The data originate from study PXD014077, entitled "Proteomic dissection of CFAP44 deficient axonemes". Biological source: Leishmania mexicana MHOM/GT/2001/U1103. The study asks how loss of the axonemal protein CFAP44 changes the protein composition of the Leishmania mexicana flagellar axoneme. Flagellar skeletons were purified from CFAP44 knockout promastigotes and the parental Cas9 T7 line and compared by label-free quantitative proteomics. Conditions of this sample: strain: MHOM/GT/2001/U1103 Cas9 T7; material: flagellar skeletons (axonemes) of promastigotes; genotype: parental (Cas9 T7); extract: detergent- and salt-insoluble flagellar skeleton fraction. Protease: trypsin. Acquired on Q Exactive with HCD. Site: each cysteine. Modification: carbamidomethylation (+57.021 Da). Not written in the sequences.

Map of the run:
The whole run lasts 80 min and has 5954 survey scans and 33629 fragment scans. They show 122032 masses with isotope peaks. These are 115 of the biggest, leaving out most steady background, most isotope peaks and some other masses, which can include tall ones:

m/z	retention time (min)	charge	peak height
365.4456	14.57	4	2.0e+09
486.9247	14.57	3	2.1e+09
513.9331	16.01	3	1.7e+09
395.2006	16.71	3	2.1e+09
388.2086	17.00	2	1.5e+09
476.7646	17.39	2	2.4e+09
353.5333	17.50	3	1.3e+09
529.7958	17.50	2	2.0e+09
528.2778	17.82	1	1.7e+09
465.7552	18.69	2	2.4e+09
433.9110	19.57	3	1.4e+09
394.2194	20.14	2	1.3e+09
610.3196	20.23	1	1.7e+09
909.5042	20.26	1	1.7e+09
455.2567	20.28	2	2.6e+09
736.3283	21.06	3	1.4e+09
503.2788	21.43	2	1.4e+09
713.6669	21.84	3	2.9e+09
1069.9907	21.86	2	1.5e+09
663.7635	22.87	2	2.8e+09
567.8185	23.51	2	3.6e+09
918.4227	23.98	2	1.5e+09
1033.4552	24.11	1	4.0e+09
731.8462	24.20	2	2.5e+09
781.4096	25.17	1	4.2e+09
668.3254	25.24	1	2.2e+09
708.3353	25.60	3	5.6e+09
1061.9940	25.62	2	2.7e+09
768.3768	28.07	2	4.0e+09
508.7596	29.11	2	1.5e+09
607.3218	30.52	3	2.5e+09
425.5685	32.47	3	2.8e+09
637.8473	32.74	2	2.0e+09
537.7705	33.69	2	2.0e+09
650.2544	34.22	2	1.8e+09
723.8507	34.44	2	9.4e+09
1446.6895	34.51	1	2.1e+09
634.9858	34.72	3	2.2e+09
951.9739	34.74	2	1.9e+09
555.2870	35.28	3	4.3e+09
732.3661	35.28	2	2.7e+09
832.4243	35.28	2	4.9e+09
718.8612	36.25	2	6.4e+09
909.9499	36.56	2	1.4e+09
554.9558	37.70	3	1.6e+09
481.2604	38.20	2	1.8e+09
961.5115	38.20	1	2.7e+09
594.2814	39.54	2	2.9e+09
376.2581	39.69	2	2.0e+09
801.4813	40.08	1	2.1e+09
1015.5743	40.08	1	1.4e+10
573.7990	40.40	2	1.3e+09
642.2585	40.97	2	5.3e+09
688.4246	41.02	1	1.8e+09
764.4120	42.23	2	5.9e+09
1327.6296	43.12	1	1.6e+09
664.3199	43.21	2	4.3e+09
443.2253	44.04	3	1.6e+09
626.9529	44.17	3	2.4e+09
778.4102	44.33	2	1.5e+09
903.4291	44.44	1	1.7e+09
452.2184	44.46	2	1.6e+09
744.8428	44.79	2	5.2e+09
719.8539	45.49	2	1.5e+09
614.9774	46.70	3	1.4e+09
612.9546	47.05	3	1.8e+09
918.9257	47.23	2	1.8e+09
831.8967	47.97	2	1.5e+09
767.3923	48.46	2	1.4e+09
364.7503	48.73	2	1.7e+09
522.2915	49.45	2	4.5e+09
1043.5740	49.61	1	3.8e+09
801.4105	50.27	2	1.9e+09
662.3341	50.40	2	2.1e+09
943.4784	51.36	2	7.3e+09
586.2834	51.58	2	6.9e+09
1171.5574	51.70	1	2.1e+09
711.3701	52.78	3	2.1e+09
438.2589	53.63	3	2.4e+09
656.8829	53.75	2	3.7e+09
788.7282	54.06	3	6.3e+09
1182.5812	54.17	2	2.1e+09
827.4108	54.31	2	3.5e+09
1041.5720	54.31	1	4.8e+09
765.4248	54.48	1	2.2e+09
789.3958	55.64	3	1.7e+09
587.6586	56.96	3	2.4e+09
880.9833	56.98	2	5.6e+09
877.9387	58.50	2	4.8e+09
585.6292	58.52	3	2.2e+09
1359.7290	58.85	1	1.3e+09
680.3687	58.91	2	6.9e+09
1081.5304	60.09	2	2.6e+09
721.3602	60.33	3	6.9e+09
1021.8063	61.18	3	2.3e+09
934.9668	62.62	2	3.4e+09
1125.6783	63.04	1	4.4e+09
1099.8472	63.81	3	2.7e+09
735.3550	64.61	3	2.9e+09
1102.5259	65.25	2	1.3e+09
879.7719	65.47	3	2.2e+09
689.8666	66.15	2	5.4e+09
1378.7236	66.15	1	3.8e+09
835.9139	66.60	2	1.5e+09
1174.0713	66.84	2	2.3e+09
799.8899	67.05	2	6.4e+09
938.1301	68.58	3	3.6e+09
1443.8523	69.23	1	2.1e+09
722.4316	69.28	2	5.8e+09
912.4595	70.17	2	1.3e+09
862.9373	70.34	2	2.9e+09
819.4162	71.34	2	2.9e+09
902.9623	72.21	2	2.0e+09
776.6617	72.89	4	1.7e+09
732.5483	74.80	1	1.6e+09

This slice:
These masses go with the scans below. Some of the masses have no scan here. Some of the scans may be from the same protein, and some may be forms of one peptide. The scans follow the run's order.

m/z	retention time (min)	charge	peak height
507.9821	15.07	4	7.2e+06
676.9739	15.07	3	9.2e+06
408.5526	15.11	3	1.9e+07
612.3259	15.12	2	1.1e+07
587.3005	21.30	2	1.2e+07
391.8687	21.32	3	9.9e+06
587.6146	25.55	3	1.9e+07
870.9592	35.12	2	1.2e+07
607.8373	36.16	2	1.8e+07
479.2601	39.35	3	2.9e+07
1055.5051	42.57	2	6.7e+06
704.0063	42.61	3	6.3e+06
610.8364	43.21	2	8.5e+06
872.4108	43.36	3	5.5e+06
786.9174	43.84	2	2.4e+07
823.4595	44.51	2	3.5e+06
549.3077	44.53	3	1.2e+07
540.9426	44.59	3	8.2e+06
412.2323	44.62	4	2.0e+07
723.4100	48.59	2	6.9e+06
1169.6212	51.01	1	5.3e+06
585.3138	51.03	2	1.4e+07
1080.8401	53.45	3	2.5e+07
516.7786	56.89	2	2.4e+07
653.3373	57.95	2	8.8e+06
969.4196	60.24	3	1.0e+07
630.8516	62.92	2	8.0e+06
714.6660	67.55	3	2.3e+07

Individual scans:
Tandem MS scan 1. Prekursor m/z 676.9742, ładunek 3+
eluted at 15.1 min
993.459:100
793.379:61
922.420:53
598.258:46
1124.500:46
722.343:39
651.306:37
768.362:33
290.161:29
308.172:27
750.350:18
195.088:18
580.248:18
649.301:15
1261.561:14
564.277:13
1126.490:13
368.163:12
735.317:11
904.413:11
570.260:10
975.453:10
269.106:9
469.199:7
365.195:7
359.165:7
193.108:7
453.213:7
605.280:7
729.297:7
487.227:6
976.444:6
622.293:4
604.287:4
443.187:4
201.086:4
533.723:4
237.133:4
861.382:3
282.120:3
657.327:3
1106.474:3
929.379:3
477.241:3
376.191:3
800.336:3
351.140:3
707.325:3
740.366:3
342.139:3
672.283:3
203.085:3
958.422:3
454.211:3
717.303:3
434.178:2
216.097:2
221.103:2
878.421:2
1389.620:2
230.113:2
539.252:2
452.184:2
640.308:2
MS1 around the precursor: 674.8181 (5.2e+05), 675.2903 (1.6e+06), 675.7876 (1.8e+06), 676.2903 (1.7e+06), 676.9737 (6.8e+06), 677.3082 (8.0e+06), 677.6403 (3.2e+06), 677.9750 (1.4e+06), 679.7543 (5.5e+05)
Peak labels:
| m/z | ion |
|---|---|
| 195.088 | HG internal |
| 201.086 | AE internal |
| 203.085 | MA internal |
| 216.097 | TN internal |
| 230.113 | TQ internal |
| 237.133 | VH internal |
| 269.106 | HM internal |
| 282.120 | HGS internal |
| 290.161 | b_3-H2O |
| 308.172 | b_3 |
| 359.165 | y_3-NH3 |
| 365.195 | b_4 |
| 376.191 | y_3 |
| 453.213 | b_9^2 |
| 477.241 | y_4 |
| 539.252 | b_6 |
| 564.277 | y_5 |
| 622.293 | b_7-H2O |
| 640.308 | b_7 |
| 651.306 | y_6 |
| 722.343 | y_7 |
| 740.366 | a_8 |
| 750.350 | b_8-H2O |
| 768.362 | b_8 |
| 793.379 | y_8 |
| 861.382 | y_17^2 |
| 904.413 | y_9-H2O |
| 922.420 | y_9 |
| 975.453 | y_10-H2O |
| 976.444 | y_10-NH3 |
| 993.459 | y_10 |
| 1124.500 | y_11 |
| 1261.561 | y_12 |
| 1389.620 | y_13 |
Best candidate: AVHGSSTQHMAEAASSTNSR, very high, 99%
From: Tetratricopeptide repeat (TPR) protein (LMXM_11_0490, E9ANJ5)

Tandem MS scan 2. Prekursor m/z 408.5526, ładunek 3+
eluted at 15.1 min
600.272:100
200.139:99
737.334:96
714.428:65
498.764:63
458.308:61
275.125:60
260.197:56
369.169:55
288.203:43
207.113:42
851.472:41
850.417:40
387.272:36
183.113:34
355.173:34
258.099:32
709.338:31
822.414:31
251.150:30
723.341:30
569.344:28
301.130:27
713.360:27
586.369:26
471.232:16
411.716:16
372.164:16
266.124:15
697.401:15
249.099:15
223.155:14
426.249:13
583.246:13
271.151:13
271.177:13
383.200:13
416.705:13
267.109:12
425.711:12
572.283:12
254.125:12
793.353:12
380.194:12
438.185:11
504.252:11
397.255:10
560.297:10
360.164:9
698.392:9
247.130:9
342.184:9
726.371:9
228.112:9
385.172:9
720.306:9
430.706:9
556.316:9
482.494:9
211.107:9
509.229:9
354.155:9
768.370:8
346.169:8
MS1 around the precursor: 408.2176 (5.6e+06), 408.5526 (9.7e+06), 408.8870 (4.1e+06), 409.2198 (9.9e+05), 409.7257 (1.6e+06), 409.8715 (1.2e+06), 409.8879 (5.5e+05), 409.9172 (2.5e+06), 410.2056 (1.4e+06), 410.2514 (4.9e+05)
Peak labels:
| m/z | ion |
|---|---|
| 207.113 | a_2 |
| 271.177 | y_2-NH3 |
| 288.203 | y_2 |
| 354.155 | b_3-H2O |
| 372.164 | b_3 |
| 387.272 | y_3 |
| 426.249 | y_7^2 |
| 438.185 | YHH internal |
| 458.308 | y_4 |
| 509.229 | b_4 |
| 569.344 | y_5-NH3 |
| 586.369 | y_5 |
| 697.401 | y_6-NH3 |
| 714.428 | y_6 |
| 851.472 | y_7 |
Best candidate: AYHHQQAVLR isolated at M+1, high, 90% / NINRAEEHLK, very low, 5%
Different peptides fit this precursor.

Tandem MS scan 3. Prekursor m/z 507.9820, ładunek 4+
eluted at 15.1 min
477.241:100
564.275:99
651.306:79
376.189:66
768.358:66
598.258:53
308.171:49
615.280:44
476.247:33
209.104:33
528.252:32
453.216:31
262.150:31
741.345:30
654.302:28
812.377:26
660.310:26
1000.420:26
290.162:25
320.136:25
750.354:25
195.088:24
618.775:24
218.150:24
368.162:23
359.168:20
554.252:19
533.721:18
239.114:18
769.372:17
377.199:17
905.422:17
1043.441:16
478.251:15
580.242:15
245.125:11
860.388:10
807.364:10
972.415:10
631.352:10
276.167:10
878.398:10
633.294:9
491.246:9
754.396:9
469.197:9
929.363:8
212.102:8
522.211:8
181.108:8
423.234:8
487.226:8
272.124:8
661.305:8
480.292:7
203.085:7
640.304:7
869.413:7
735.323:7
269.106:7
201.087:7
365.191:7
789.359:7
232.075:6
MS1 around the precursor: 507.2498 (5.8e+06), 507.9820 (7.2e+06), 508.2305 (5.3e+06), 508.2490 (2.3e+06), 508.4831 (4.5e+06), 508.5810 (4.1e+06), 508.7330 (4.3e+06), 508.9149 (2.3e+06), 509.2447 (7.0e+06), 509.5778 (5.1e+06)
The same neutral mass as scan 1, at another charge and at about the same time. Shared peaks include scan 1's b_4, b_7, b_8, b_9^2, y_3, y_4, y_5 and y_6.
Peak labels:
| m/z | ion |
|---|---|
| 195.088 | HG internal |
| 201.087 | AE internal |
| 203.085 | MA internal |
| 245.125 | y_2-NH3 |
| 262.150 | y_2 |
| 269.106 | HM internal |
| 272.124 | AEA internal |
| 290.162 | b_3-H2O |
| 308.171 | b_3 |
| 359.168 | y_3-NH3 |
| 365.191 | b_4 |
| 376.189 | y_3 |
| 453.216 | b_9^2 |
| 477.241 | y_4 |
| 554.252 | b_11^2 |
| 564.275 | y_5 |
| 618.775 | b_12^2 |
| 633.294 | y_6-H2O |
| 640.304 | b_7 |
| 651.306 | y_6 |
| 654.302 | b_13^2 |
| 750.354 | b_8-H2O |
| 768.358 | b_8 |
| 789.359 | y_15^2 |
| 905.422 | b_9 |
Best candidate: AVHGSSTQHMAEAASSTNSR, high, 90%
From: Tetratricopeptide repeat (TPR) protein (LMXM_11_0490, E9ANJ5)

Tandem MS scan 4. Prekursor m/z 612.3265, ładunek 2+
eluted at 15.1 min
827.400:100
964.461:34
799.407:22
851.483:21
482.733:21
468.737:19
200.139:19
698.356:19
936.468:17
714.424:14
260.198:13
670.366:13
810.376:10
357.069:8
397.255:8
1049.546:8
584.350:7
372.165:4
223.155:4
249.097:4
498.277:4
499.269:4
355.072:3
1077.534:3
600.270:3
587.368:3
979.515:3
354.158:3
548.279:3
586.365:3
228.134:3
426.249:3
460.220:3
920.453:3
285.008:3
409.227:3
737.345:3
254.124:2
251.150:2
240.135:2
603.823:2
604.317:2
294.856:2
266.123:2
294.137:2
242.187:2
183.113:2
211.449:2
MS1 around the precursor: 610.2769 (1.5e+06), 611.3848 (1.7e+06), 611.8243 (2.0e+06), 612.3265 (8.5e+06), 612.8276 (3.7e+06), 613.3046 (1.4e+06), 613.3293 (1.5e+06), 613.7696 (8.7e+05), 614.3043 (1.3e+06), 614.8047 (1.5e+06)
Peak labels:
| m/z | ion |
|---|---|
| 200.139 | a_2 |
| 223.155 | HL-CO internal |
| 228.134 | b_2 |
| 242.187 | y_2-H2O |
| 251.150 | HL internal |
| 260.198 | y_2 |
| 397.255 | y_3 |
| 482.733 | b_8^2 |
| 498.277 | b_4 |
| 670.366 | a_6 |
| 698.356 | b_6 |
| 799.407 | a_7 |
| 810.376 | b_7-NH3 |
| 827.400 | b_7 |
| 936.468 | a_8 |
| 964.461 | b_8 |
| 1049.546 | a_9 |
| 1077.534 | b_9 |
Best candidate: NINRAEEHLK, very high, 99%
From: Tetratricopeptide repeat (TPR) protein (LMXM_11_0490, E9ANJ5)

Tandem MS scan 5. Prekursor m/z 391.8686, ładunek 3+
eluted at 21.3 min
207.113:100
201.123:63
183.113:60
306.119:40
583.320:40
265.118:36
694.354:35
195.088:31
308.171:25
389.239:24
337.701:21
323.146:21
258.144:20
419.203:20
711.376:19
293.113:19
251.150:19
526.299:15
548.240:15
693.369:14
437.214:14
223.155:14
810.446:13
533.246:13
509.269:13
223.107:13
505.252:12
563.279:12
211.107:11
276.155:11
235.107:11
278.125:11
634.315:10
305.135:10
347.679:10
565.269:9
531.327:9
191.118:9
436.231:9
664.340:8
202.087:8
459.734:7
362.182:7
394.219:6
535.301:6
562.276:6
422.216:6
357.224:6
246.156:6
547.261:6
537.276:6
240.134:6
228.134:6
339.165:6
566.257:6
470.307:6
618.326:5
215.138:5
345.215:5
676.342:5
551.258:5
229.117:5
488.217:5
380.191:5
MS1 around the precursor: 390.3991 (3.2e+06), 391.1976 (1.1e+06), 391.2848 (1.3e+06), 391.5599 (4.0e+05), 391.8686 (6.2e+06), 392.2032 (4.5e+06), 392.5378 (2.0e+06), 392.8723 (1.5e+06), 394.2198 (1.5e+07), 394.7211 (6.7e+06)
Peak labels:
| m/z | ion |
|---|---|
| 207.113 | a_2 |
| 235.107 | b_2 |
| 258.144 | y_2-H2O |
| 276.155 | y_2 |
| 308.171 | GHL internal |
| 323.146 | QGH internal |
| 347.679 | y_6-NH3^2 |
| 362.182 | HLE-H2O internal |
| 380.191 | HLE internal |
| 389.239 | y_3 |
| 422.216 | VQGH internal |
| 436.231 | QGHL internal |
| 437.214 | GHLE internal |
| 509.269 | y_4-NH3 |
| 526.299 | y_4 |
| 583.320 | y_5 |
| 693.369 | y_6-H2O |
| 694.354 | y_6-NH3 |
| 711.376 | y_6 |
| 810.446 | y_7 |
Best candidate: AYEVQGHLEK, very high, 99%
From: Tetratricopeptide repeat (TPR) protein (LMXM_11_0490, E9ANJ5)

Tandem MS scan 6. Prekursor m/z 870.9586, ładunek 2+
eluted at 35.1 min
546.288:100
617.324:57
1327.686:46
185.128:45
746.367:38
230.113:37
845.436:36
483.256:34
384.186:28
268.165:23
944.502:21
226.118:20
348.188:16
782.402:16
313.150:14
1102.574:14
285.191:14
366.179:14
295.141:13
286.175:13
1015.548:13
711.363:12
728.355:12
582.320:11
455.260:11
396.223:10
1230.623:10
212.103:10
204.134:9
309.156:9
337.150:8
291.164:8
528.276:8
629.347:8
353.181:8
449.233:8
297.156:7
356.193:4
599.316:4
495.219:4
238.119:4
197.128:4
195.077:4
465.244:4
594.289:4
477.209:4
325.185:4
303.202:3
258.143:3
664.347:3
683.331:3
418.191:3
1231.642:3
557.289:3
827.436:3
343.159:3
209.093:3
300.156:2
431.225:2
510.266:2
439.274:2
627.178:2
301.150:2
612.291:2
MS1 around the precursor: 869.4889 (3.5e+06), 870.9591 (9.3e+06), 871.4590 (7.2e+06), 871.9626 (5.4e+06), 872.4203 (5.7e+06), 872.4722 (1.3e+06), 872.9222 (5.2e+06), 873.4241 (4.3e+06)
Peak labels:
| m/z | ion |
|---|---|
| 185.128 | b_2 |
| 204.134 | y_2 |
| 212.103 | TQ-H2O internal |
| 226.118 | QP internal |
| 230.113 | TQ internal |
| 258.143 | SAV internal |
| 268.165 | b_3-H2O |
| 286.175 | b_3 |
| 291.164 | y_3 |
| 300.156 | VEA internal |
| 313.150 | PGAS internal |
| 343.159 | PTGS internal |
| 348.188 | y_4 |
| 384.186 | TQPG internal |
| 396.223 | b_4-H2O |
| 431.225 | y_5-H2O |
| 449.233 | y_5 |
| 483.256 | PGASAV internal |
| 528.276 | y_6-H2O |
| 546.288 | y_6 |
| 599.316 | y_7-H2O |
| 617.324 | y_7 |
| 664.347 | y_15^2 |
| 728.355 | y_8-H2O |
| 746.367 | y_8 |
| 845.436 | y_9 |
| 944.502 | y_10 |
| 1015.548 | y_11 |
| 1102.574 | y_12 |
| 1230.623 | y_14 |
| 1327.686 | y_15 |
Best candidate: ALTQPGASAVVEAPTGSGK, very high, 99%
From: ATP-dependent RNA helicase (LMXM_16_0050, E9AQG1)

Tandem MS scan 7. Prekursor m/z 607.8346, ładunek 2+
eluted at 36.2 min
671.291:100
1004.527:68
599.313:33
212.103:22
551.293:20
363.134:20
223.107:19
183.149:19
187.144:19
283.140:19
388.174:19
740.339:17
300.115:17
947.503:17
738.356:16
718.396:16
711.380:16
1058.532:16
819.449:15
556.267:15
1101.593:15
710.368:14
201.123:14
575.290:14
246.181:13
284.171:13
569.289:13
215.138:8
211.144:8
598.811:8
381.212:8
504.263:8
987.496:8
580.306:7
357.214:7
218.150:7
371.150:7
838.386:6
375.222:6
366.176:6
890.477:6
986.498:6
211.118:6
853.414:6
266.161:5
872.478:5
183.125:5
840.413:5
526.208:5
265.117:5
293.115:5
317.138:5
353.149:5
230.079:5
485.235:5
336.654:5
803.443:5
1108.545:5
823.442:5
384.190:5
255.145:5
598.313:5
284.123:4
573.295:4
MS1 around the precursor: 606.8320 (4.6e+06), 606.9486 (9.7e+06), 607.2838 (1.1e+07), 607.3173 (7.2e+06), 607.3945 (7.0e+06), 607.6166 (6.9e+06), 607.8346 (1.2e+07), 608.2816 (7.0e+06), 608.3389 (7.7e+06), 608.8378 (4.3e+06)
Peak labels:
| m/z | ion |
|---|---|
| 183.149 | a_2 |
| 211.144 | b_2 |
| 212.103 | PGG internal |
| 246.181 | y_2 |
| 283.140 | PGGA internal |
| 357.214 | y_3-H2O |
| 375.222 | y_3 |
| 384.190 | PGGAT internal |
| 485.235 | PGGATT internal |
| 504.263 | y_4 |
| 551.293 | y_11^2 |
| 580.306 | b_7-H2O |
| 598.313 | b_7 |
| 599.313 | precursor-NH3^2 |
| 718.396 | y_6 |
| 819.449 | y_7 |
| 872.478 | y_8-H2O |
| 890.477 | y_8 |
| 947.503 | y_9 |
| 986.498 | y_10-H2O |
| 987.496 | y_10-NH3 |
| 1004.527 | y_10 |
| 1101.593 | y_11 |
Best candidate: IPGGATTLEEVK, very high, 99%
From: Tetratricopeptide repeat (TPR) protein (LMXM_11_0490, E9ANJ5)

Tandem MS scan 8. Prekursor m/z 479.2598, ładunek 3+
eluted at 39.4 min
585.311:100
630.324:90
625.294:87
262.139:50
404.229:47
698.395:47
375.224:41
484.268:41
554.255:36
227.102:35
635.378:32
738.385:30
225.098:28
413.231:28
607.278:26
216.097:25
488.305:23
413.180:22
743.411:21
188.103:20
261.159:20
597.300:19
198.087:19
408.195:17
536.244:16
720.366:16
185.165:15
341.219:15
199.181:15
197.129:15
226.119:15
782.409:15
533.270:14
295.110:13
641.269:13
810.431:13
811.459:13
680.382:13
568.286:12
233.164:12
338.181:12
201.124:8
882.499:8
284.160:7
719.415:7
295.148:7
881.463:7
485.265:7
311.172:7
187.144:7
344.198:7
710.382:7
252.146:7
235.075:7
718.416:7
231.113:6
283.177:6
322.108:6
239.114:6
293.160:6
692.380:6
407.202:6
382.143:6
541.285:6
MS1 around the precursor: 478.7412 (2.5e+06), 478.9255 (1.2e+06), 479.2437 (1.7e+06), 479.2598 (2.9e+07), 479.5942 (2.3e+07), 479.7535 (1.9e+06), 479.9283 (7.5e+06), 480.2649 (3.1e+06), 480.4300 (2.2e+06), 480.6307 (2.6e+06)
Peak labels:
| m/z | ion |
|---|---|
| 201.124 | SL internal |
| 225.098 | b_2 |
| 239.114 | TH internal |
| 293.160 | y_5^2 |
| 295.148 | y_2-NH3 |
| 338.181 | b_3 |
| 407.202 | b_4-H2O |
| 413.231 | y_3 |
| 484.268 | y_4 |
| 536.244 | b_5-H2O |
| 541.285 | y_10-NH3^2 |
| 554.255 | b_5 |
| 568.286 | y_5-NH3 |
| 585.311 | y_5 |
| 597.300 | a_6 |
| 607.278 | b_6-H2O |
| 625.294 | b_6 |
| 680.382 | y_6-H2O |
| 698.395 | y_6 |
| 710.382 | a_7 |
| 720.366 | b_7-H2O |
| 738.385 | b_7 |
| 882.499 | y_8 |
Best candidate: HSLSEALLTATHR, very high, 99%
From: Calponin-homology (CH) domain-containing protein (LMXM_19_0560, E9AS07)
Likely also present: NTLPEWAK, 2+, precursor 479.75. Ions: b_2 216.097, y_3 404.229, y_4 533.270, y_5 630.324, y_6 743.411

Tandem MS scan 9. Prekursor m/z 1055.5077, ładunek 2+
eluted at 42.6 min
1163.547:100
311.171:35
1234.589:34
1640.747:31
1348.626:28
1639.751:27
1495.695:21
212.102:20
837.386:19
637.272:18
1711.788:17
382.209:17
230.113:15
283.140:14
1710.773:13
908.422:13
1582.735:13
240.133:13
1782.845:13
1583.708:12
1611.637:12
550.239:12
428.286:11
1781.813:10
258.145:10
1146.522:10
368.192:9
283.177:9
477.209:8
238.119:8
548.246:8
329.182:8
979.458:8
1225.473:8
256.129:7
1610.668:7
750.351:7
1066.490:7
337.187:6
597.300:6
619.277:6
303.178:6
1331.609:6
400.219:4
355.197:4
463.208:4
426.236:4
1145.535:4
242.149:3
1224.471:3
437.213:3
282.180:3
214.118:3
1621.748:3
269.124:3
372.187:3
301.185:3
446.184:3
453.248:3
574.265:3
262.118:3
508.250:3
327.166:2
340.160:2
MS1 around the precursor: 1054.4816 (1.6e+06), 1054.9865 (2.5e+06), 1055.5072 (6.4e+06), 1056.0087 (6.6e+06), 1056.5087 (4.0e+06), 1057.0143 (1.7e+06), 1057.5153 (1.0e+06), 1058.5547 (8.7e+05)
Peak labels:
| m/z | ion |
|---|---|
| 212.102 | b_3-H2O |
| 230.113 | b_3 |
| 238.119 | APS-H2O internal |
| 240.133 | ASV-H2O internal |
| 242.149 | VAA internal |
| 256.129 | APS internal |
| 258.145 | ASV internal |
| 262.118 | FN internal |
| 283.140 | NAP internal |
| 301.185 | a_4 |
| 303.178 | y_2 |
| 311.171 | b_4-H2O |
| 327.166 | APSA internal |
| 329.182 | b_4 |
| 382.209 | b_5-H2O |
| 400.219 | b_5 |
| 446.184 | y_3-NH3 |
| 453.248 | b_6-H2O |
| 463.208 | y_3 |
| 550.239 | y_4 |
| 597.300 | b_8-H2O |
| 637.272 | y_5 |
| 750.351 | y_6 |
| 837.386 | y_7 |
| 908.422 | y_8 |
| 979.458 | y_9 |
| 1066.490 | y_10 |
| 1145.535 | y_11-H2O |
| 1146.522 | y_11-NH3 |
| 1163.547 | y_11 |
| 1234.589 | y_12 |
| 1331.609 | y_13-NH3 |
| 1348.626 | y_13 |
| 1495.695 | y_14 |
| 1582.735 | y_15 |
| 1621.748 | y_16-H2O |
| 1639.751 | y_16 |
| 1640.747 | y_16 13C |
| 1710.773 | y_17 |
| 1711.788 | y_17 13C |
| 1781.813 | y_18 |
Best candidate: AASVAAGSFNAPSAASLSSCQR, very high, 99%
From: Calponin-homology (CH) domain-containing protein (LMXM_19_0560, E9AS07)

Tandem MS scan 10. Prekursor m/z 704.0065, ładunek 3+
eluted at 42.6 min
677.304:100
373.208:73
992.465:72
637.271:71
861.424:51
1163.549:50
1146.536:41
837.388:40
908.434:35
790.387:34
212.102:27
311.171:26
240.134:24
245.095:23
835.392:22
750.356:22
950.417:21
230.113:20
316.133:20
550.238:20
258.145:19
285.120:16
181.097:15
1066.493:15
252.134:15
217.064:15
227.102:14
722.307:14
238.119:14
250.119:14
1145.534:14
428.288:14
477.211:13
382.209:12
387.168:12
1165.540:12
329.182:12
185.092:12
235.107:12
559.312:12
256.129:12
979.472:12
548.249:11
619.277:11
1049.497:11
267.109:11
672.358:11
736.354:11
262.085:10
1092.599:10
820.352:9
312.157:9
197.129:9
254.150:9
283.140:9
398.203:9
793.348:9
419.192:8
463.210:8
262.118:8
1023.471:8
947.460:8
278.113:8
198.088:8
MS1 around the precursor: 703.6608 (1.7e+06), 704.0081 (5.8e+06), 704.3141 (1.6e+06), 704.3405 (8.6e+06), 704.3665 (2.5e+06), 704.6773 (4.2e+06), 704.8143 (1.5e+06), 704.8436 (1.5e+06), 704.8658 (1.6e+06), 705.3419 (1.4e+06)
Same neutral mass as scan 9, in a different charge state and at about the same time. Shared peaks include scan 9's y_4, y_5, y_6, y_7, y_8, y_9, y_10 and y_11.
Peak labels:
| m/z | ion |
|---|---|
| 212.102 | b_3-H2O |
| 230.113 | b_3 |
| 238.119 | APS-H2O internal |
| 240.134 | ASV-H2O internal |
| 256.129 | APS internal |
| 258.145 | ASV internal |
| 267.109 | y_4-NH3^2 |
| 283.140 | NAP internal |
| 311.171 | b_4-H2O |
| 329.182 | b_4 |
| 382.209 | b_5-H2O |
| 419.192 | y_7^2 |
| 463.210 | y_3 |
| 550.238 | y_4 |
| 637.271 | y_5 |
| 750.356 | y_6 |
| 837.388 | y_7 |
| 908.434 | y_8 |
| 947.460 | b_11 |
| 979.472 | y_9 |
| 1066.493 | y_10 |
| 1145.534 | y_11-H2O |
| 1163.549 | y_11 |
Best candidate: AASVAAGSFNAPSAASLSSCQR, very high, 99%
From: Calponin-homology (CH) domain-containing protein (LMXM_19_0560, E9AS07)
Likely also present: M(ox)NPVDINMGNMR, 2+, precursor 704.31. Ions: b_2 262.085, y_6 722.307, y_7 835.392, y_8 950.417, y_10 1146.536

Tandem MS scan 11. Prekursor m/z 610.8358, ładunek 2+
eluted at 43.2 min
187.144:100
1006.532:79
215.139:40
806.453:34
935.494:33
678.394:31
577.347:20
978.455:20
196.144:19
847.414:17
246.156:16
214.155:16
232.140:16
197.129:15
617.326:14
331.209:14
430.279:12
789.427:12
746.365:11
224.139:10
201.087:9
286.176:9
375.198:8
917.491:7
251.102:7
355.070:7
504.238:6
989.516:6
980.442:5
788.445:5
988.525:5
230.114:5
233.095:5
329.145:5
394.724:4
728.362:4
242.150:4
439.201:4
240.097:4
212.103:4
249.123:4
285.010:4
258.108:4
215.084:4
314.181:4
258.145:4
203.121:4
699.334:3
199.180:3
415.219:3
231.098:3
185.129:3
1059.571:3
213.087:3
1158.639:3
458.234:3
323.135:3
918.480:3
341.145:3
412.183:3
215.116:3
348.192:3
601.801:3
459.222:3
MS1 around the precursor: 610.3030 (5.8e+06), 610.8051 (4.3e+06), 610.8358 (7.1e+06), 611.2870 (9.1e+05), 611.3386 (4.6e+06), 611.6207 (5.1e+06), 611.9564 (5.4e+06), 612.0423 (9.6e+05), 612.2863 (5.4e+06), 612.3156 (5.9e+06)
Peak labels:
| m/z | ion |
|---|---|
| 185.129 | LA internal |
| 187.144 | a_2 |
| 197.129 | b_2-H2O |
| 201.087 | AE internal |
| 212.103 | QT-H2O internal |
| 215.116 | y_2-NH3 |
| 215.139 | b_2 |
| 230.114 | QT internal |
| 232.140 | y_2 |
| 240.097 | EQ-H2O internal |
| 249.123 | TF internal |
| 258.108 | EQ internal |
| 286.176 | b_3 |
| 314.181 | y_3-NH3 |
| 329.145 | AEQ internal |
| 331.209 | y_3 |
| 348.192 | TFV internal |
| 394.724 | y_7-H2O^2 |
| 415.219 | b_4 |
| 430.279 | y_4 |
| 577.347 | y_5 |
| 678.394 | y_6 |
| 788.445 | y_7-H2O |
| 789.427 | y_7-NH3 |
| 806.453 | y_7 |
| 917.491 | y_8-H2O |
| 935.494 | y_8 |
| 988.525 | y_9-H2O |
| 1006.532 | y_9 |
Best candidate: TLAEQTFVVGR, very high, 99%
From: ATP-dependent RNA helicase (LMXM_16_0050, E9AQG1)

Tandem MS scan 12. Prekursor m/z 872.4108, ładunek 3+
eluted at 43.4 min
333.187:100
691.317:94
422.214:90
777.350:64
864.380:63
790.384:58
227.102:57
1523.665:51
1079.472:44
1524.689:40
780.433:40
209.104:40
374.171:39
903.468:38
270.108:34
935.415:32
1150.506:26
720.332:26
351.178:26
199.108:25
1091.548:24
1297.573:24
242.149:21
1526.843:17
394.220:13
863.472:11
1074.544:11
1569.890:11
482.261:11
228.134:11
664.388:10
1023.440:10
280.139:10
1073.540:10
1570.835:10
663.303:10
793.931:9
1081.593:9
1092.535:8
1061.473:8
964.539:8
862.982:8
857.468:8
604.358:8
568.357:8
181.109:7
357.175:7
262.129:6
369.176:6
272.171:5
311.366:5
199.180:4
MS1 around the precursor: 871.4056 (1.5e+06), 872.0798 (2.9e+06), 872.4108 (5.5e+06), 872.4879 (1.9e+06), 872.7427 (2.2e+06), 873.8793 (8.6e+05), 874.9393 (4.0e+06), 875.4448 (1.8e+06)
Peak labels:
| m/z | ion |
|---|---|
| 181.109 | a_2 |
| 199.108 | TP internal |
| 209.104 | b_2 |
| 227.102 | PE internal |
| 262.129 | b_3-H2O |
| 270.108 | PGD internal |
| 280.139 | b_3 |
| 333.187 | y_3 |
| 351.178 | b_4 |
| 369.176 | PGDV internal |
| 374.171 | PEF internal |
| 394.220 | a_5 |
| 422.214 | b_5 |
| 482.261 | PGDVL internal |
| 663.303 | y_7 |
| 691.317 | b_8 |
| 720.332 | y_8 |
| 777.350 | y_9 |
| 790.384 | b_9 |
| 864.380 | y_10 |
| 903.468 | b_10 |
| 935.415 | y_11 |
| 1073.540 | b_12-H2O |
| 1074.544 | b_12-H2O 13C |
| 1079.472 | y_13 |
| 1091.548 | b_12 |
| 1150.506 | y_14 |
| 1297.573 | y_15 |
| 1523.665 | y_17 |
Best candidate: HAAAAPGDVLSTPEFAGSASGGGGTDGTR isolated at M+1, very high, 99%
From: Calponin-homology (CH) domain-containing protein (LMXM_19_0560, E9AS07)

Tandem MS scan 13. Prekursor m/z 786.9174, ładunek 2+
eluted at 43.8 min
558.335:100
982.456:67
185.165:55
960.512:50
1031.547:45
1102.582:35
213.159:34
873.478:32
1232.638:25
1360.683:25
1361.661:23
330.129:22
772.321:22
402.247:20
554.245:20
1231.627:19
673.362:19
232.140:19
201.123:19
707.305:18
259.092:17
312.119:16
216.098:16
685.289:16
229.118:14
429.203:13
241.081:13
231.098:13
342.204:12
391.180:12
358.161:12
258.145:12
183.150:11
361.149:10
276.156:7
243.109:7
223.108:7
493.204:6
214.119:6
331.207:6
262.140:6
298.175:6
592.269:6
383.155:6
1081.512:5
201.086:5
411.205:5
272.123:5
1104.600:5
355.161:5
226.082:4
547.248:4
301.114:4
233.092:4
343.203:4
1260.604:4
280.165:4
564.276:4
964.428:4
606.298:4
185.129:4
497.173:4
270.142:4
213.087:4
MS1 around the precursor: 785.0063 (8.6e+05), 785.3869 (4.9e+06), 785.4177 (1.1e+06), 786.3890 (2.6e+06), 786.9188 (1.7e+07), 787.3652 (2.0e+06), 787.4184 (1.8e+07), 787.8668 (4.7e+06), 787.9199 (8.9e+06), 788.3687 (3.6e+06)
Peak labels:
| m/z | ion |
|---|---|
| 185.165 | a_2 |
| 201.086 | EA internal |
| 201.123 | SL internal |
| 213.159 | b_2 |
| 229.118 | VE internal |
| 231.098 | EE-CO internal |
| 232.140 | y_2 |
| 241.081 | EE-H2O internal |
| 259.092 | EE internal |
| 272.123 | EAA internal |
| 312.119 | EEA-H2O internal |
| 330.129 | EEA internal |
| 331.207 | y_3 |
| 342.204 | b_3 |
| 358.161 | VEE internal |
| 402.247 | y_4 |
| 558.335 | y_6 |
| 673.362 | y_7 |
| 873.478 | y_9 |
| 960.512 | y_10 |
| 1031.547 | y_11 |
| 1102.582 | y_12 |
| 1231.627 | y_13 |
| 1232.638 | y_13 13C |
Best candidate: IVEEAASSLDGVAVGR, very high, 99%
From: Calponin-homology (CH) domain-containing protein (LMXM_19_0560, E9AS07)
Likely also present: YSQNVPLSMYDEK, 2+, precursor 787.37. Ions: y_2 276.156, y_3 391.180, b_4 493.204, y_4 554.245, b_5 592.269, y_5 685.289, y_6 772.321, y_8 982.456

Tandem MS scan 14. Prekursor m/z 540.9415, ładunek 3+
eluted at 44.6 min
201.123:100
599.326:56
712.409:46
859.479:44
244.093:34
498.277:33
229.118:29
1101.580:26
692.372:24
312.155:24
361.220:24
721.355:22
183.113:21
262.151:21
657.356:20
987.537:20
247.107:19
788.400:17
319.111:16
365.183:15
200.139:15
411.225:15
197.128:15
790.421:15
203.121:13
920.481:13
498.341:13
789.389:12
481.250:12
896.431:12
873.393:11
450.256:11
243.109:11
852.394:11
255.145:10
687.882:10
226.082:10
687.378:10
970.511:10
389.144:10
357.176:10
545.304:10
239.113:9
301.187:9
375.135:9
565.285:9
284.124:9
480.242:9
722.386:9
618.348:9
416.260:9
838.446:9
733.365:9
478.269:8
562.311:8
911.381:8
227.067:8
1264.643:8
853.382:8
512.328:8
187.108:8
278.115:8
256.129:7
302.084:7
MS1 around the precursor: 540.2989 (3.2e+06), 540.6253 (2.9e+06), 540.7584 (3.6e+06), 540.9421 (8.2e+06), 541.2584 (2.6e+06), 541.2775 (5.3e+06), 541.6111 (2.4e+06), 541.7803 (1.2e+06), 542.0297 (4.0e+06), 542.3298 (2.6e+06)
Peak labels:
| m/z | ion |
|---|---|
| 187.108 | VS internal |
| 201.123 | a_2 |
| 229.118 | b_2 |
| 239.113 | TH internal |
| 243.109 | NQ internal |
| 244.093 | DQ internal |
| 262.151 | y_2 |
| 278.115 | YN internal |
| 357.176 | b_3 |
| 361.220 | y_3 |
| 481.250 | y_4-NH3 |
| 498.277 | y_4 |
| 599.326 | y_5 |
| 712.409 | y_6 |
| 859.479 | y_7 |
| 970.511 | y_8-NH3 |
| 987.537 | y_8 |
| 1101.580 | y_9 |
| 1264.643 | y_10 |
Best candidate: IDQYNQFLTHVSR, very high, 99%
From: ATP-dependent RNA helicase (LMXM_16_0050, E9AQG1)
Likely also present: DLMDQIM(ox)AK, 2+, precursor 540.76. Ions: y_3 365.183, y_4 478.269, y_6 721.355, y_7 852.394

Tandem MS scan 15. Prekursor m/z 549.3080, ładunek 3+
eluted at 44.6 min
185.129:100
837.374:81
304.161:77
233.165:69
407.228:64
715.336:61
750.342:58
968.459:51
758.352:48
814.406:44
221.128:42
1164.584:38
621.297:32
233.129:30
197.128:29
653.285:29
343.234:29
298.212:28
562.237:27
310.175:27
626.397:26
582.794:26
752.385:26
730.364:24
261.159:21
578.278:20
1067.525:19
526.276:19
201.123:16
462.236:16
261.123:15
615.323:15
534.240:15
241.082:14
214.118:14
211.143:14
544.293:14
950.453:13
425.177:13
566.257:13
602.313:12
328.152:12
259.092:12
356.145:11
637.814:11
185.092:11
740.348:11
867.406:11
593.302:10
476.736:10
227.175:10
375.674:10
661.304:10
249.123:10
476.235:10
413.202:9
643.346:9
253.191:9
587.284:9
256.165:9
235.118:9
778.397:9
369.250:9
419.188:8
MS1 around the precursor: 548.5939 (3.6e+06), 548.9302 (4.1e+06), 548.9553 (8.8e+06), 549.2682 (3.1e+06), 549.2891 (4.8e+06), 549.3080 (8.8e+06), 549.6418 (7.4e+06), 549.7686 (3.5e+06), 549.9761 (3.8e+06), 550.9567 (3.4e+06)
Peak labels:
| m/z | ion |
|---|---|
| 185.129 | b_2 |
| 298.212 | b_3 |
| 310.175 | y_2 |
| 369.250 | b_4 |
| 407.228 | y_3 |
| 413.202 | PVTD internal |
| 425.177 | TDHA internal |
| 526.276 | y_4-H2O |
| 544.293 | y_4 |
| 582.794 | y_10^2 |
| 615.323 | y_5 |
| 621.297 | PVTDHA internal |
| 752.385 | y_6 |
| 867.406 | y_7 |
| 950.453 | y_8-H2O |
| 968.459 | y_8 |
| 1067.525 | y_9 |
| 1164.584 | y_10 |
Best candidate: ALLALPVTDHAHPYK, very high, 99%
From: Uncharacterized protein (LMXM_34_0100, E9B5P8)
Likely also present: FLSPSFDER, 2+, precursor 549.27. Ions: b_2 261.159, y_2 304.161, y_3 419.188, y_4 566.257, y_5 653.285, y_6 750.342, y_7 837.374

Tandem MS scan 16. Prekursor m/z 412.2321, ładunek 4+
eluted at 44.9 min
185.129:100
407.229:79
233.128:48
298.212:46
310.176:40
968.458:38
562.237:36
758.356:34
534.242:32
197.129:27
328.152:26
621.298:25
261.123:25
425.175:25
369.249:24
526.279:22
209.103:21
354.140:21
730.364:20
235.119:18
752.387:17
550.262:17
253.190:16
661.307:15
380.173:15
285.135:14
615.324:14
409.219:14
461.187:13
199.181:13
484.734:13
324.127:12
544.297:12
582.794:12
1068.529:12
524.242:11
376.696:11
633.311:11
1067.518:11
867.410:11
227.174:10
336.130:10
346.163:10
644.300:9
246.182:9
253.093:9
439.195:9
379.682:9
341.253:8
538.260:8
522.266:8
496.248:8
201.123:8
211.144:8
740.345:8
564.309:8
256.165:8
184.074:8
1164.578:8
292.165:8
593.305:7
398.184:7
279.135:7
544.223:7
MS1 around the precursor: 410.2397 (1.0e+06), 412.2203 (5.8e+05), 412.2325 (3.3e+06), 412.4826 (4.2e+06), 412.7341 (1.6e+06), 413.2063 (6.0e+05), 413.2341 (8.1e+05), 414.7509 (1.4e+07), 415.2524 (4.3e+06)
The same neutral mass as scan 15, in a different charge state and at about the same time. Shared peaks include scan 15's y_3, y_5, y_6, y_7, y_8, y_9, y_10 and y_10^2.
Peak labels:
| m/z | ion |
|---|---|
| 185.129 | b_2 |
| 292.165 | y_2-H2O |
| 298.212 | b_3 |
| 310.176 | y_2 |
| 324.127 | DHA internal |
| 336.130 | TDH-H2O internal |
| 341.253 | a_4 |
| 346.163 | HAH internal |
| 354.140 | TDH internal |
| 369.249 | b_4 |
| 376.696 | y_6^2 |
| 398.184 | HPY internal |
| 407.229 | y_3 |
| 425.175 | TDHA internal |
| 461.187 | DHAH internal |
| 484.734 | y_8^2 |
| 526.279 | y_4-H2O |
| 550.262 | PVTDH internal |
| 582.794 | y_10^2 |
| 615.324 | y_5 |
| 621.298 | PVTDHA internal |
| 752.387 | y_6 |
| 867.410 | y_7 |
| 968.458 | y_8 |
| 1067.518 | y_9 |
| 1068.529 | y_9 13C |
| 1164.578 | y_10 |
Best candidate: ALLALPVTDHAHPYK, very high, 99%
From: Uncharacterized protein (LMXM_34_0100, E9B5P8)

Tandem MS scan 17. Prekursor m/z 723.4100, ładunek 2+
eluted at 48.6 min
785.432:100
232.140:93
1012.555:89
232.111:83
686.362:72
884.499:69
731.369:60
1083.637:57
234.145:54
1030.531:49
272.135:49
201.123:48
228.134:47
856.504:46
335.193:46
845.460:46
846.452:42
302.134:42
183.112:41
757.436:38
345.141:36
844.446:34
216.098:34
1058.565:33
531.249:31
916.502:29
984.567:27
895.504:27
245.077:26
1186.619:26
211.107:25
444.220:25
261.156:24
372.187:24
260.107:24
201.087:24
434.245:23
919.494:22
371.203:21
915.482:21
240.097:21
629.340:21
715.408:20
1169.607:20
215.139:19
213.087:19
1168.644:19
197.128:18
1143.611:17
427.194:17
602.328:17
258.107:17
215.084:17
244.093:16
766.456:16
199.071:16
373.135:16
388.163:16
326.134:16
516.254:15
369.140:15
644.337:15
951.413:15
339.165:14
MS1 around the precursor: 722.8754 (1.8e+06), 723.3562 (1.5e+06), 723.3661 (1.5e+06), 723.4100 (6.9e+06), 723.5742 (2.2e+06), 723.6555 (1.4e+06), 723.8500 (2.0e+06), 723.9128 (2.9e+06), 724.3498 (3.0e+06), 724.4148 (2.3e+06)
Peak labels: nothing assigned
Best candidate: unknown
Some peaks fit a peptide that may have been co-isolated: TAELNALSLSPDGR, 2+, precursor 722.38. Ions: y_2 232.140, b_3 302.134, y_4 444.220, y_5 531.249, y_6 644.337, y_7 731.369

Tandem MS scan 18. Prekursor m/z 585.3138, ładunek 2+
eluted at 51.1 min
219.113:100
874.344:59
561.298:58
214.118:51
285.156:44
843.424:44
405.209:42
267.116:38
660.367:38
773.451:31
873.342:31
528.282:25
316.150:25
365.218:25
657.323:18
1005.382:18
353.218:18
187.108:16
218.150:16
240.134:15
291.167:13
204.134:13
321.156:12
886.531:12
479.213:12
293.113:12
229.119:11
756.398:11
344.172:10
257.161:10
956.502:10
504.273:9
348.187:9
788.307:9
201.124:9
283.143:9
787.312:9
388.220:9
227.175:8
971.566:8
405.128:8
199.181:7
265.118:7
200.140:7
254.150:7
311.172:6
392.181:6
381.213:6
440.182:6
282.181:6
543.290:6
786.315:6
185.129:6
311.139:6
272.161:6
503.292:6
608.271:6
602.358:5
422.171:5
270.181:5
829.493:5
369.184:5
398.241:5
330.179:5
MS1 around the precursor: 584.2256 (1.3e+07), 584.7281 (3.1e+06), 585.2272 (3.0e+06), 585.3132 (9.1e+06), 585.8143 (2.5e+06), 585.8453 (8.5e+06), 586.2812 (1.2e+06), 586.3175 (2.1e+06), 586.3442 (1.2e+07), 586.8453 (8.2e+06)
Peak labels:
| m/z | ion |
|---|---|
| 200.140 | y_2-H2O |
| 201.124 | y_2-NH3 |
| 214.118 | b_3 |
| 218.150 | y_2 |
| 254.150 | ALS-H2O internal |
| 272.161 | ALS internal |
| 316.150 | SVE internal |
| 365.218 | y_3 |
| 392.181 | VEY internal |
| 422.171 | EYF-H2O internal |
| 440.182 | EYF internal |
| 479.213 | SVEY internal |
| 528.282 | y_4 |
| 657.323 | y_5 |
| 756.398 | y_6 |
| 843.424 | y_7 |
| 956.502 | y_8 |
Best candidate: AAALSVEYFAK, very high, 99%
From: Calponin-homology (CH) domain-containing protein (LMXM_19_0560, E9AS07)

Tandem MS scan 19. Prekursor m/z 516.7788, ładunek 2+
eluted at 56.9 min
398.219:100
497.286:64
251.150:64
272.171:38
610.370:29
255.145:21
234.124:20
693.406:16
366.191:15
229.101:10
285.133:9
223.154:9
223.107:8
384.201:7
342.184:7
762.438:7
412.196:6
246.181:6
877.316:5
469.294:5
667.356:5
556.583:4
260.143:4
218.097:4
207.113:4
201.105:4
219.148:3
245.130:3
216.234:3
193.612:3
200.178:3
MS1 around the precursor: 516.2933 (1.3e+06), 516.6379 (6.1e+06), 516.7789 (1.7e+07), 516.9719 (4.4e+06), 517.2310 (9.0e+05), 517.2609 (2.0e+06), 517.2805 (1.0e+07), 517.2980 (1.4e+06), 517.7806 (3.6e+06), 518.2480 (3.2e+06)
Peak labels: nothing assigned
Best candidate: none found

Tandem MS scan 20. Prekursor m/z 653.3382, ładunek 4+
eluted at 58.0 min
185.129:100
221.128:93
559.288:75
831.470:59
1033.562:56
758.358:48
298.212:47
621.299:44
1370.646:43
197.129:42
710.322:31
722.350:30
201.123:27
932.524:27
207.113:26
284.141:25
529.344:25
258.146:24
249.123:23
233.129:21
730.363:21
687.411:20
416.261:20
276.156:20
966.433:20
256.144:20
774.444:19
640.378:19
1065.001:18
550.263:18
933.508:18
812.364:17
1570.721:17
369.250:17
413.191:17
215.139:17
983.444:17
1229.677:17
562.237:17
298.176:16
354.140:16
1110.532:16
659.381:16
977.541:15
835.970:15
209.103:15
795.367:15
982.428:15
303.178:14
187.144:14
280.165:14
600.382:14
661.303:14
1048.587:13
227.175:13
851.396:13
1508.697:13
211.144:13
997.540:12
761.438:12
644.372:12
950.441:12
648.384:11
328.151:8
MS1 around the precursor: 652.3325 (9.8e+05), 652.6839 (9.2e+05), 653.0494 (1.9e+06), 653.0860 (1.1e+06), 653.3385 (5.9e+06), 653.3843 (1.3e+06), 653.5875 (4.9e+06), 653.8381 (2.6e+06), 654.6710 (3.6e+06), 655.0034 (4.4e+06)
Peak labels:
| m/z | ion |
|---|---|
| 185.129 | b_2 |
| 258.146 | y_2-H2O |
| 276.156 | y_2 |
| 280.165 | PVT-H2O internal |
| 298.176 | PVT internal |
| 298.212 | b_3 |
| 354.140 | TDH internal |
| 369.250 | b_4 |
| 550.263 | PVTDH internal |
| 559.288 | y_4 |
| 621.299 | PVTDHA internal |
| 722.350 | y_5 |
| 812.364 | PYKMEY internal |
| 851.396 | y_6 |
| 966.433 | y_15^2 |
| 982.428 | y_7 |
| 1110.532 | y_8 |
| 1370.646 | y_10 |
Best candidate: ALLALPVTDHAHPYKMEYPWEK isolated at M+1, very high, 99%
From: Uncharacterized protein (LMXM_34_0100, E9B5P8)

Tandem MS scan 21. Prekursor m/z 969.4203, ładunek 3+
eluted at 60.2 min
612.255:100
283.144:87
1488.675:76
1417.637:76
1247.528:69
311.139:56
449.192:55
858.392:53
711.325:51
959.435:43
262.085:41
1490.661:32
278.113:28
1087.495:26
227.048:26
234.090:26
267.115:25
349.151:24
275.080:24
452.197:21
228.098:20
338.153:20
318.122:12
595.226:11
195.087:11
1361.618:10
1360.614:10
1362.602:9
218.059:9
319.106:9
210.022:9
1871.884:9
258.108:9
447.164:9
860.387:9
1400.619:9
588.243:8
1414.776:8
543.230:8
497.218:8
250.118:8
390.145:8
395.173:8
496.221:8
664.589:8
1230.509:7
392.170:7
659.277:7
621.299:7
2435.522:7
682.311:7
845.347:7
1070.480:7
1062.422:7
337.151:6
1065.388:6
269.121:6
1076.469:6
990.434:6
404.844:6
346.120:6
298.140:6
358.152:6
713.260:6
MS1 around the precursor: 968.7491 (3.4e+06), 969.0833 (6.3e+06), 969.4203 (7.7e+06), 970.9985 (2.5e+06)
Peak labels: nothing assigned
Best candidate: none found

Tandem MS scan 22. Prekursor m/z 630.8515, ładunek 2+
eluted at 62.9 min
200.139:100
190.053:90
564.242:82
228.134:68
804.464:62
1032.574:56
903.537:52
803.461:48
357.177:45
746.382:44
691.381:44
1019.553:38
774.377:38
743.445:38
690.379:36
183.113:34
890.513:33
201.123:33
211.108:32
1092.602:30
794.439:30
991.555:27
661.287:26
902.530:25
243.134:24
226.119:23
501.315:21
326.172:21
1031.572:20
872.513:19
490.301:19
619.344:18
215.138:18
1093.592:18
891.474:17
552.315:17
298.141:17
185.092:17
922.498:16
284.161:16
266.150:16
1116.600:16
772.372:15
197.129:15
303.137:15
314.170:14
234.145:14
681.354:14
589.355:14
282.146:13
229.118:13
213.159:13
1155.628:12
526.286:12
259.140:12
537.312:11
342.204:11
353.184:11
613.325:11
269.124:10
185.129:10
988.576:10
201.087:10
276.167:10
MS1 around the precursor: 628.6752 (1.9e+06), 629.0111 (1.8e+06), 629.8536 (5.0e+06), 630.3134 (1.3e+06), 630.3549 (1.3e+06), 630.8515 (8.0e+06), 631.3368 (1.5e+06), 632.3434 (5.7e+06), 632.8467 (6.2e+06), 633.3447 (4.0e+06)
Peak labels:
| m/z | ion |
|---|---|
| 353.184 | b_4-H2O |
| 501.315 | y_4 |
| 613.325 | b_6-H2O |
| 743.445 | y_6 |
| 872.513 | y_7-H2O |
| 890.513 | y_7 |
| 991.555 | y_8 |
| 1092.602 | y_9 |
Best candidate: APTTFLEVLNR, high, 90%
From: Uncharacterized protein (LMXM_18_0280, E9ARG5)

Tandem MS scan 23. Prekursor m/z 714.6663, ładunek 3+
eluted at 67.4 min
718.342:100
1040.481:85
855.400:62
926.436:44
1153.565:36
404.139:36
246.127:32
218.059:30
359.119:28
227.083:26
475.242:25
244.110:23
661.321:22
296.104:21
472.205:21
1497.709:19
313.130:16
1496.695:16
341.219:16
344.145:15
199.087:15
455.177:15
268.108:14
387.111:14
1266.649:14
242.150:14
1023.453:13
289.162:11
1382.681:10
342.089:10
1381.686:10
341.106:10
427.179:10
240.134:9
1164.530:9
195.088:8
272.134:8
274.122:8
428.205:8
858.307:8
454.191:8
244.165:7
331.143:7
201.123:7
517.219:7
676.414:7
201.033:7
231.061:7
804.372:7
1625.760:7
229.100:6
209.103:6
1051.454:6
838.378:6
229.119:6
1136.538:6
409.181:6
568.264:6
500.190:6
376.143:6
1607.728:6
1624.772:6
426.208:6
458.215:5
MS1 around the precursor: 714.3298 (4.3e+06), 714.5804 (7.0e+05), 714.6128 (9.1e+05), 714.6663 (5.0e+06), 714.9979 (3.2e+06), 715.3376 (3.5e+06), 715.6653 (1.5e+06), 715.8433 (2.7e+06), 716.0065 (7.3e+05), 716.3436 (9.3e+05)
Peak labels:
| m/z | ion |
|---|---|
| 195.088 | HG internal |
| 201.123 | DL-CO internal |
| 209.103 | AH internal |
| 218.059 | GC internal |
| 229.119 | DL internal |
| 231.061 | DD internal |
| 242.150 | LQ internal |
| 244.110 | b_2 |
| 246.127 | CL-CO internal |
| 272.134 | y_2-NH3 |
| 274.122 | CL internal |
| 289.162 | y_2 |
| 331.143 | GCL internal |
| 341.219 | LIN internal |
| 344.145 | DDL internal |
| 359.119 | QDD internal |
| 376.143 | a_3 |
| 404.139 | b_3 |
| 428.205 | y_6^2 |
| 458.215 | y_3-NH3 |
| 472.205 | LQDD internal |
| 475.242 | y_3 |
| 517.219 | b_4 |
| 661.321 | y_4 |
| 718.342 | y_5 |
| 804.372 | y_13-NH3^2 |
| 838.378 | y_6-NH3 |
| 855.400 | y_6 |
| 858.307 | b_7-NH3 |
| 926.436 | y_7 |
| 1023.453 | y_8-NH3 |
| 1040.481 | y_8 |
| 1136.538 | y_9-NH3 |
| 1153.565 | y_9 |
| 1266.649 | y_10 |
| 1381.686 | y_11 |
| 1382.681 | y_11 13C |
| 1496.695 | y_12 |
| 1497.709 | y_12 13C |
| 1607.728 | y_13-NH3 |
| 1624.772 | y_13 |
Best candidate: WGCLQDDLINAHGWWNR isolated at M+1, very high, 99%
From: Uncharacterized protein (LMXM_34_0100, E9B5P8)

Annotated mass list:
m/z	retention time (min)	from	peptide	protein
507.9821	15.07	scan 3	AVHGSSTQHMAEAASSTNSR	Tetratricopeptide repeat (TPR) protein (E9ANJ5)
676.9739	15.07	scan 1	AVHGSSTQHMAEAASSTNSR	Tetratricopeptide repeat (TPR) protein (E9ANJ5)
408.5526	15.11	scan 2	AYHHQQAVLR isolated at M+1	-
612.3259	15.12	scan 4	NINRAEEHLK	Tetratricopeptide repeat (TPR) protein (E9ANJ5)
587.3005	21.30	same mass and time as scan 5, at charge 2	AYEVQGHLEK	Tetratricopeptide repeat (TPR) protein (E9ANJ5)
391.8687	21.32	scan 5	AYEVQGHLEK	Tetratricopeptide repeat (TPR) protein (E9ANJ5)
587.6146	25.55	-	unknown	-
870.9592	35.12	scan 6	ALTQPGASAVVEAPTGSGK	ATP-dependent RNA helicase (E9AQG1)
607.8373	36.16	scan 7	IPGGATTLEEVK	Tetratricopeptide repeat (TPR) protein (E9ANJ5)
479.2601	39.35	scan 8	HSLSEALLTATHR	Calponin-homology (CH) domain-containing protein (E9AS07)
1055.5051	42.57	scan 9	AASVAAGSFNAPSAASLSSCQR	Calponin-homology (CH) domain-containing protein (E9AS07)
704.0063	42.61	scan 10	AASVAAGSFNAPSAASLSSCQR	Calponin-homology (CH) domain-containing protein (E9AS07)
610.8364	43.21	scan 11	TLAEQTFVVGR	ATP-dependent RNA helicase (E9AQG1)
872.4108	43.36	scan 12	HAAAAPGDVLSTPEFAGSASGGGGTDGTR isolated at M+1	Calponin-homology (CH) domain-containing protein (E9AS07)
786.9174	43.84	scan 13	IVEEAASSLDGVAVGR	Calponin-homology (CH) domain-containing protein (E9AS07)
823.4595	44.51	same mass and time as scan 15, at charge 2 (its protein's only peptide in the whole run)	ALLALPVTDHAHPYK	Uncharacterized protein (E9B5P8) (rests on one peptide)
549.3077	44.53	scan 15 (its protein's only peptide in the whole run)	ALLALPVTDHAHPYK	Uncharacterized protein (E9B5P8) (rests on one peptide)
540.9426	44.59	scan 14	IDQYNQFLTHVSR	ATP-dependent RNA helicase (E9AQG1)
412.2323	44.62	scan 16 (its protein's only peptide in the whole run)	ALLALPVTDHAHPYK	Uncharacterized protein (E9B5P8) (rests on one peptide)
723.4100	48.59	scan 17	unknown	-
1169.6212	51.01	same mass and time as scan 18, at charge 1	AAALSVEYFAK	Calponin-homology (CH) domain-containing protein (E9AS07)
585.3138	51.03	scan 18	AAALSVEYFAK	Calponin-homology (CH) domain-containing protein (E9AS07)
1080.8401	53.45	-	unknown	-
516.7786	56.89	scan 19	unknown	-
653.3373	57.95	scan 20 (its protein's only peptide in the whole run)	ALLALPVTDHAHPYKMEYPWEK isolated at M+1	Uncharacterized protein (E9B5P8) (rests on one peptide)
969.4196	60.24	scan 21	unknown	-
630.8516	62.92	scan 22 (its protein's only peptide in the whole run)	APTTFLEVLNR	Uncharacterized protein (E9ARG5) (rests on one peptide)
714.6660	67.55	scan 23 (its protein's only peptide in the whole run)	WGCLQDDLINAHGWWNR isolated at M+1	Uncharacterized protein (E9B5P8) (rests on one peptide)

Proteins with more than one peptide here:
- Scans 1, 3, 4, 5 and 7: 4 peptides of Tetratricopeptide repeat (TPR) protein (LMXM_11_0490, E9ANJ5). These scans cover residues 192-201, 259-290 and 349-358 of its 407 residues.
- Scans 6, 11 and 14: 3 peptides of ATP-dependent RNA helicase (LMXM_16_0050, E9AQG1). These scans cover residues 65-83, 125-135 and 433-445 of its 657 residues.
- Scans 8, 9, 10, 12, 13 and 18: 5 peptides of Calponin-homology (CH) domain-containing protein (LMXM_19_0560, E9AS07). These scans cover residues 403-431, 462-472, 662-696 and 1306-1321 of its 1383 residues.
- Scans 15, 16, 20 and 23: 3 peptides of Uncharacterized protein (LMXM_34_0100, E9B5P8). These scans cover residues 62-83 and 115-131 of its 202 residues.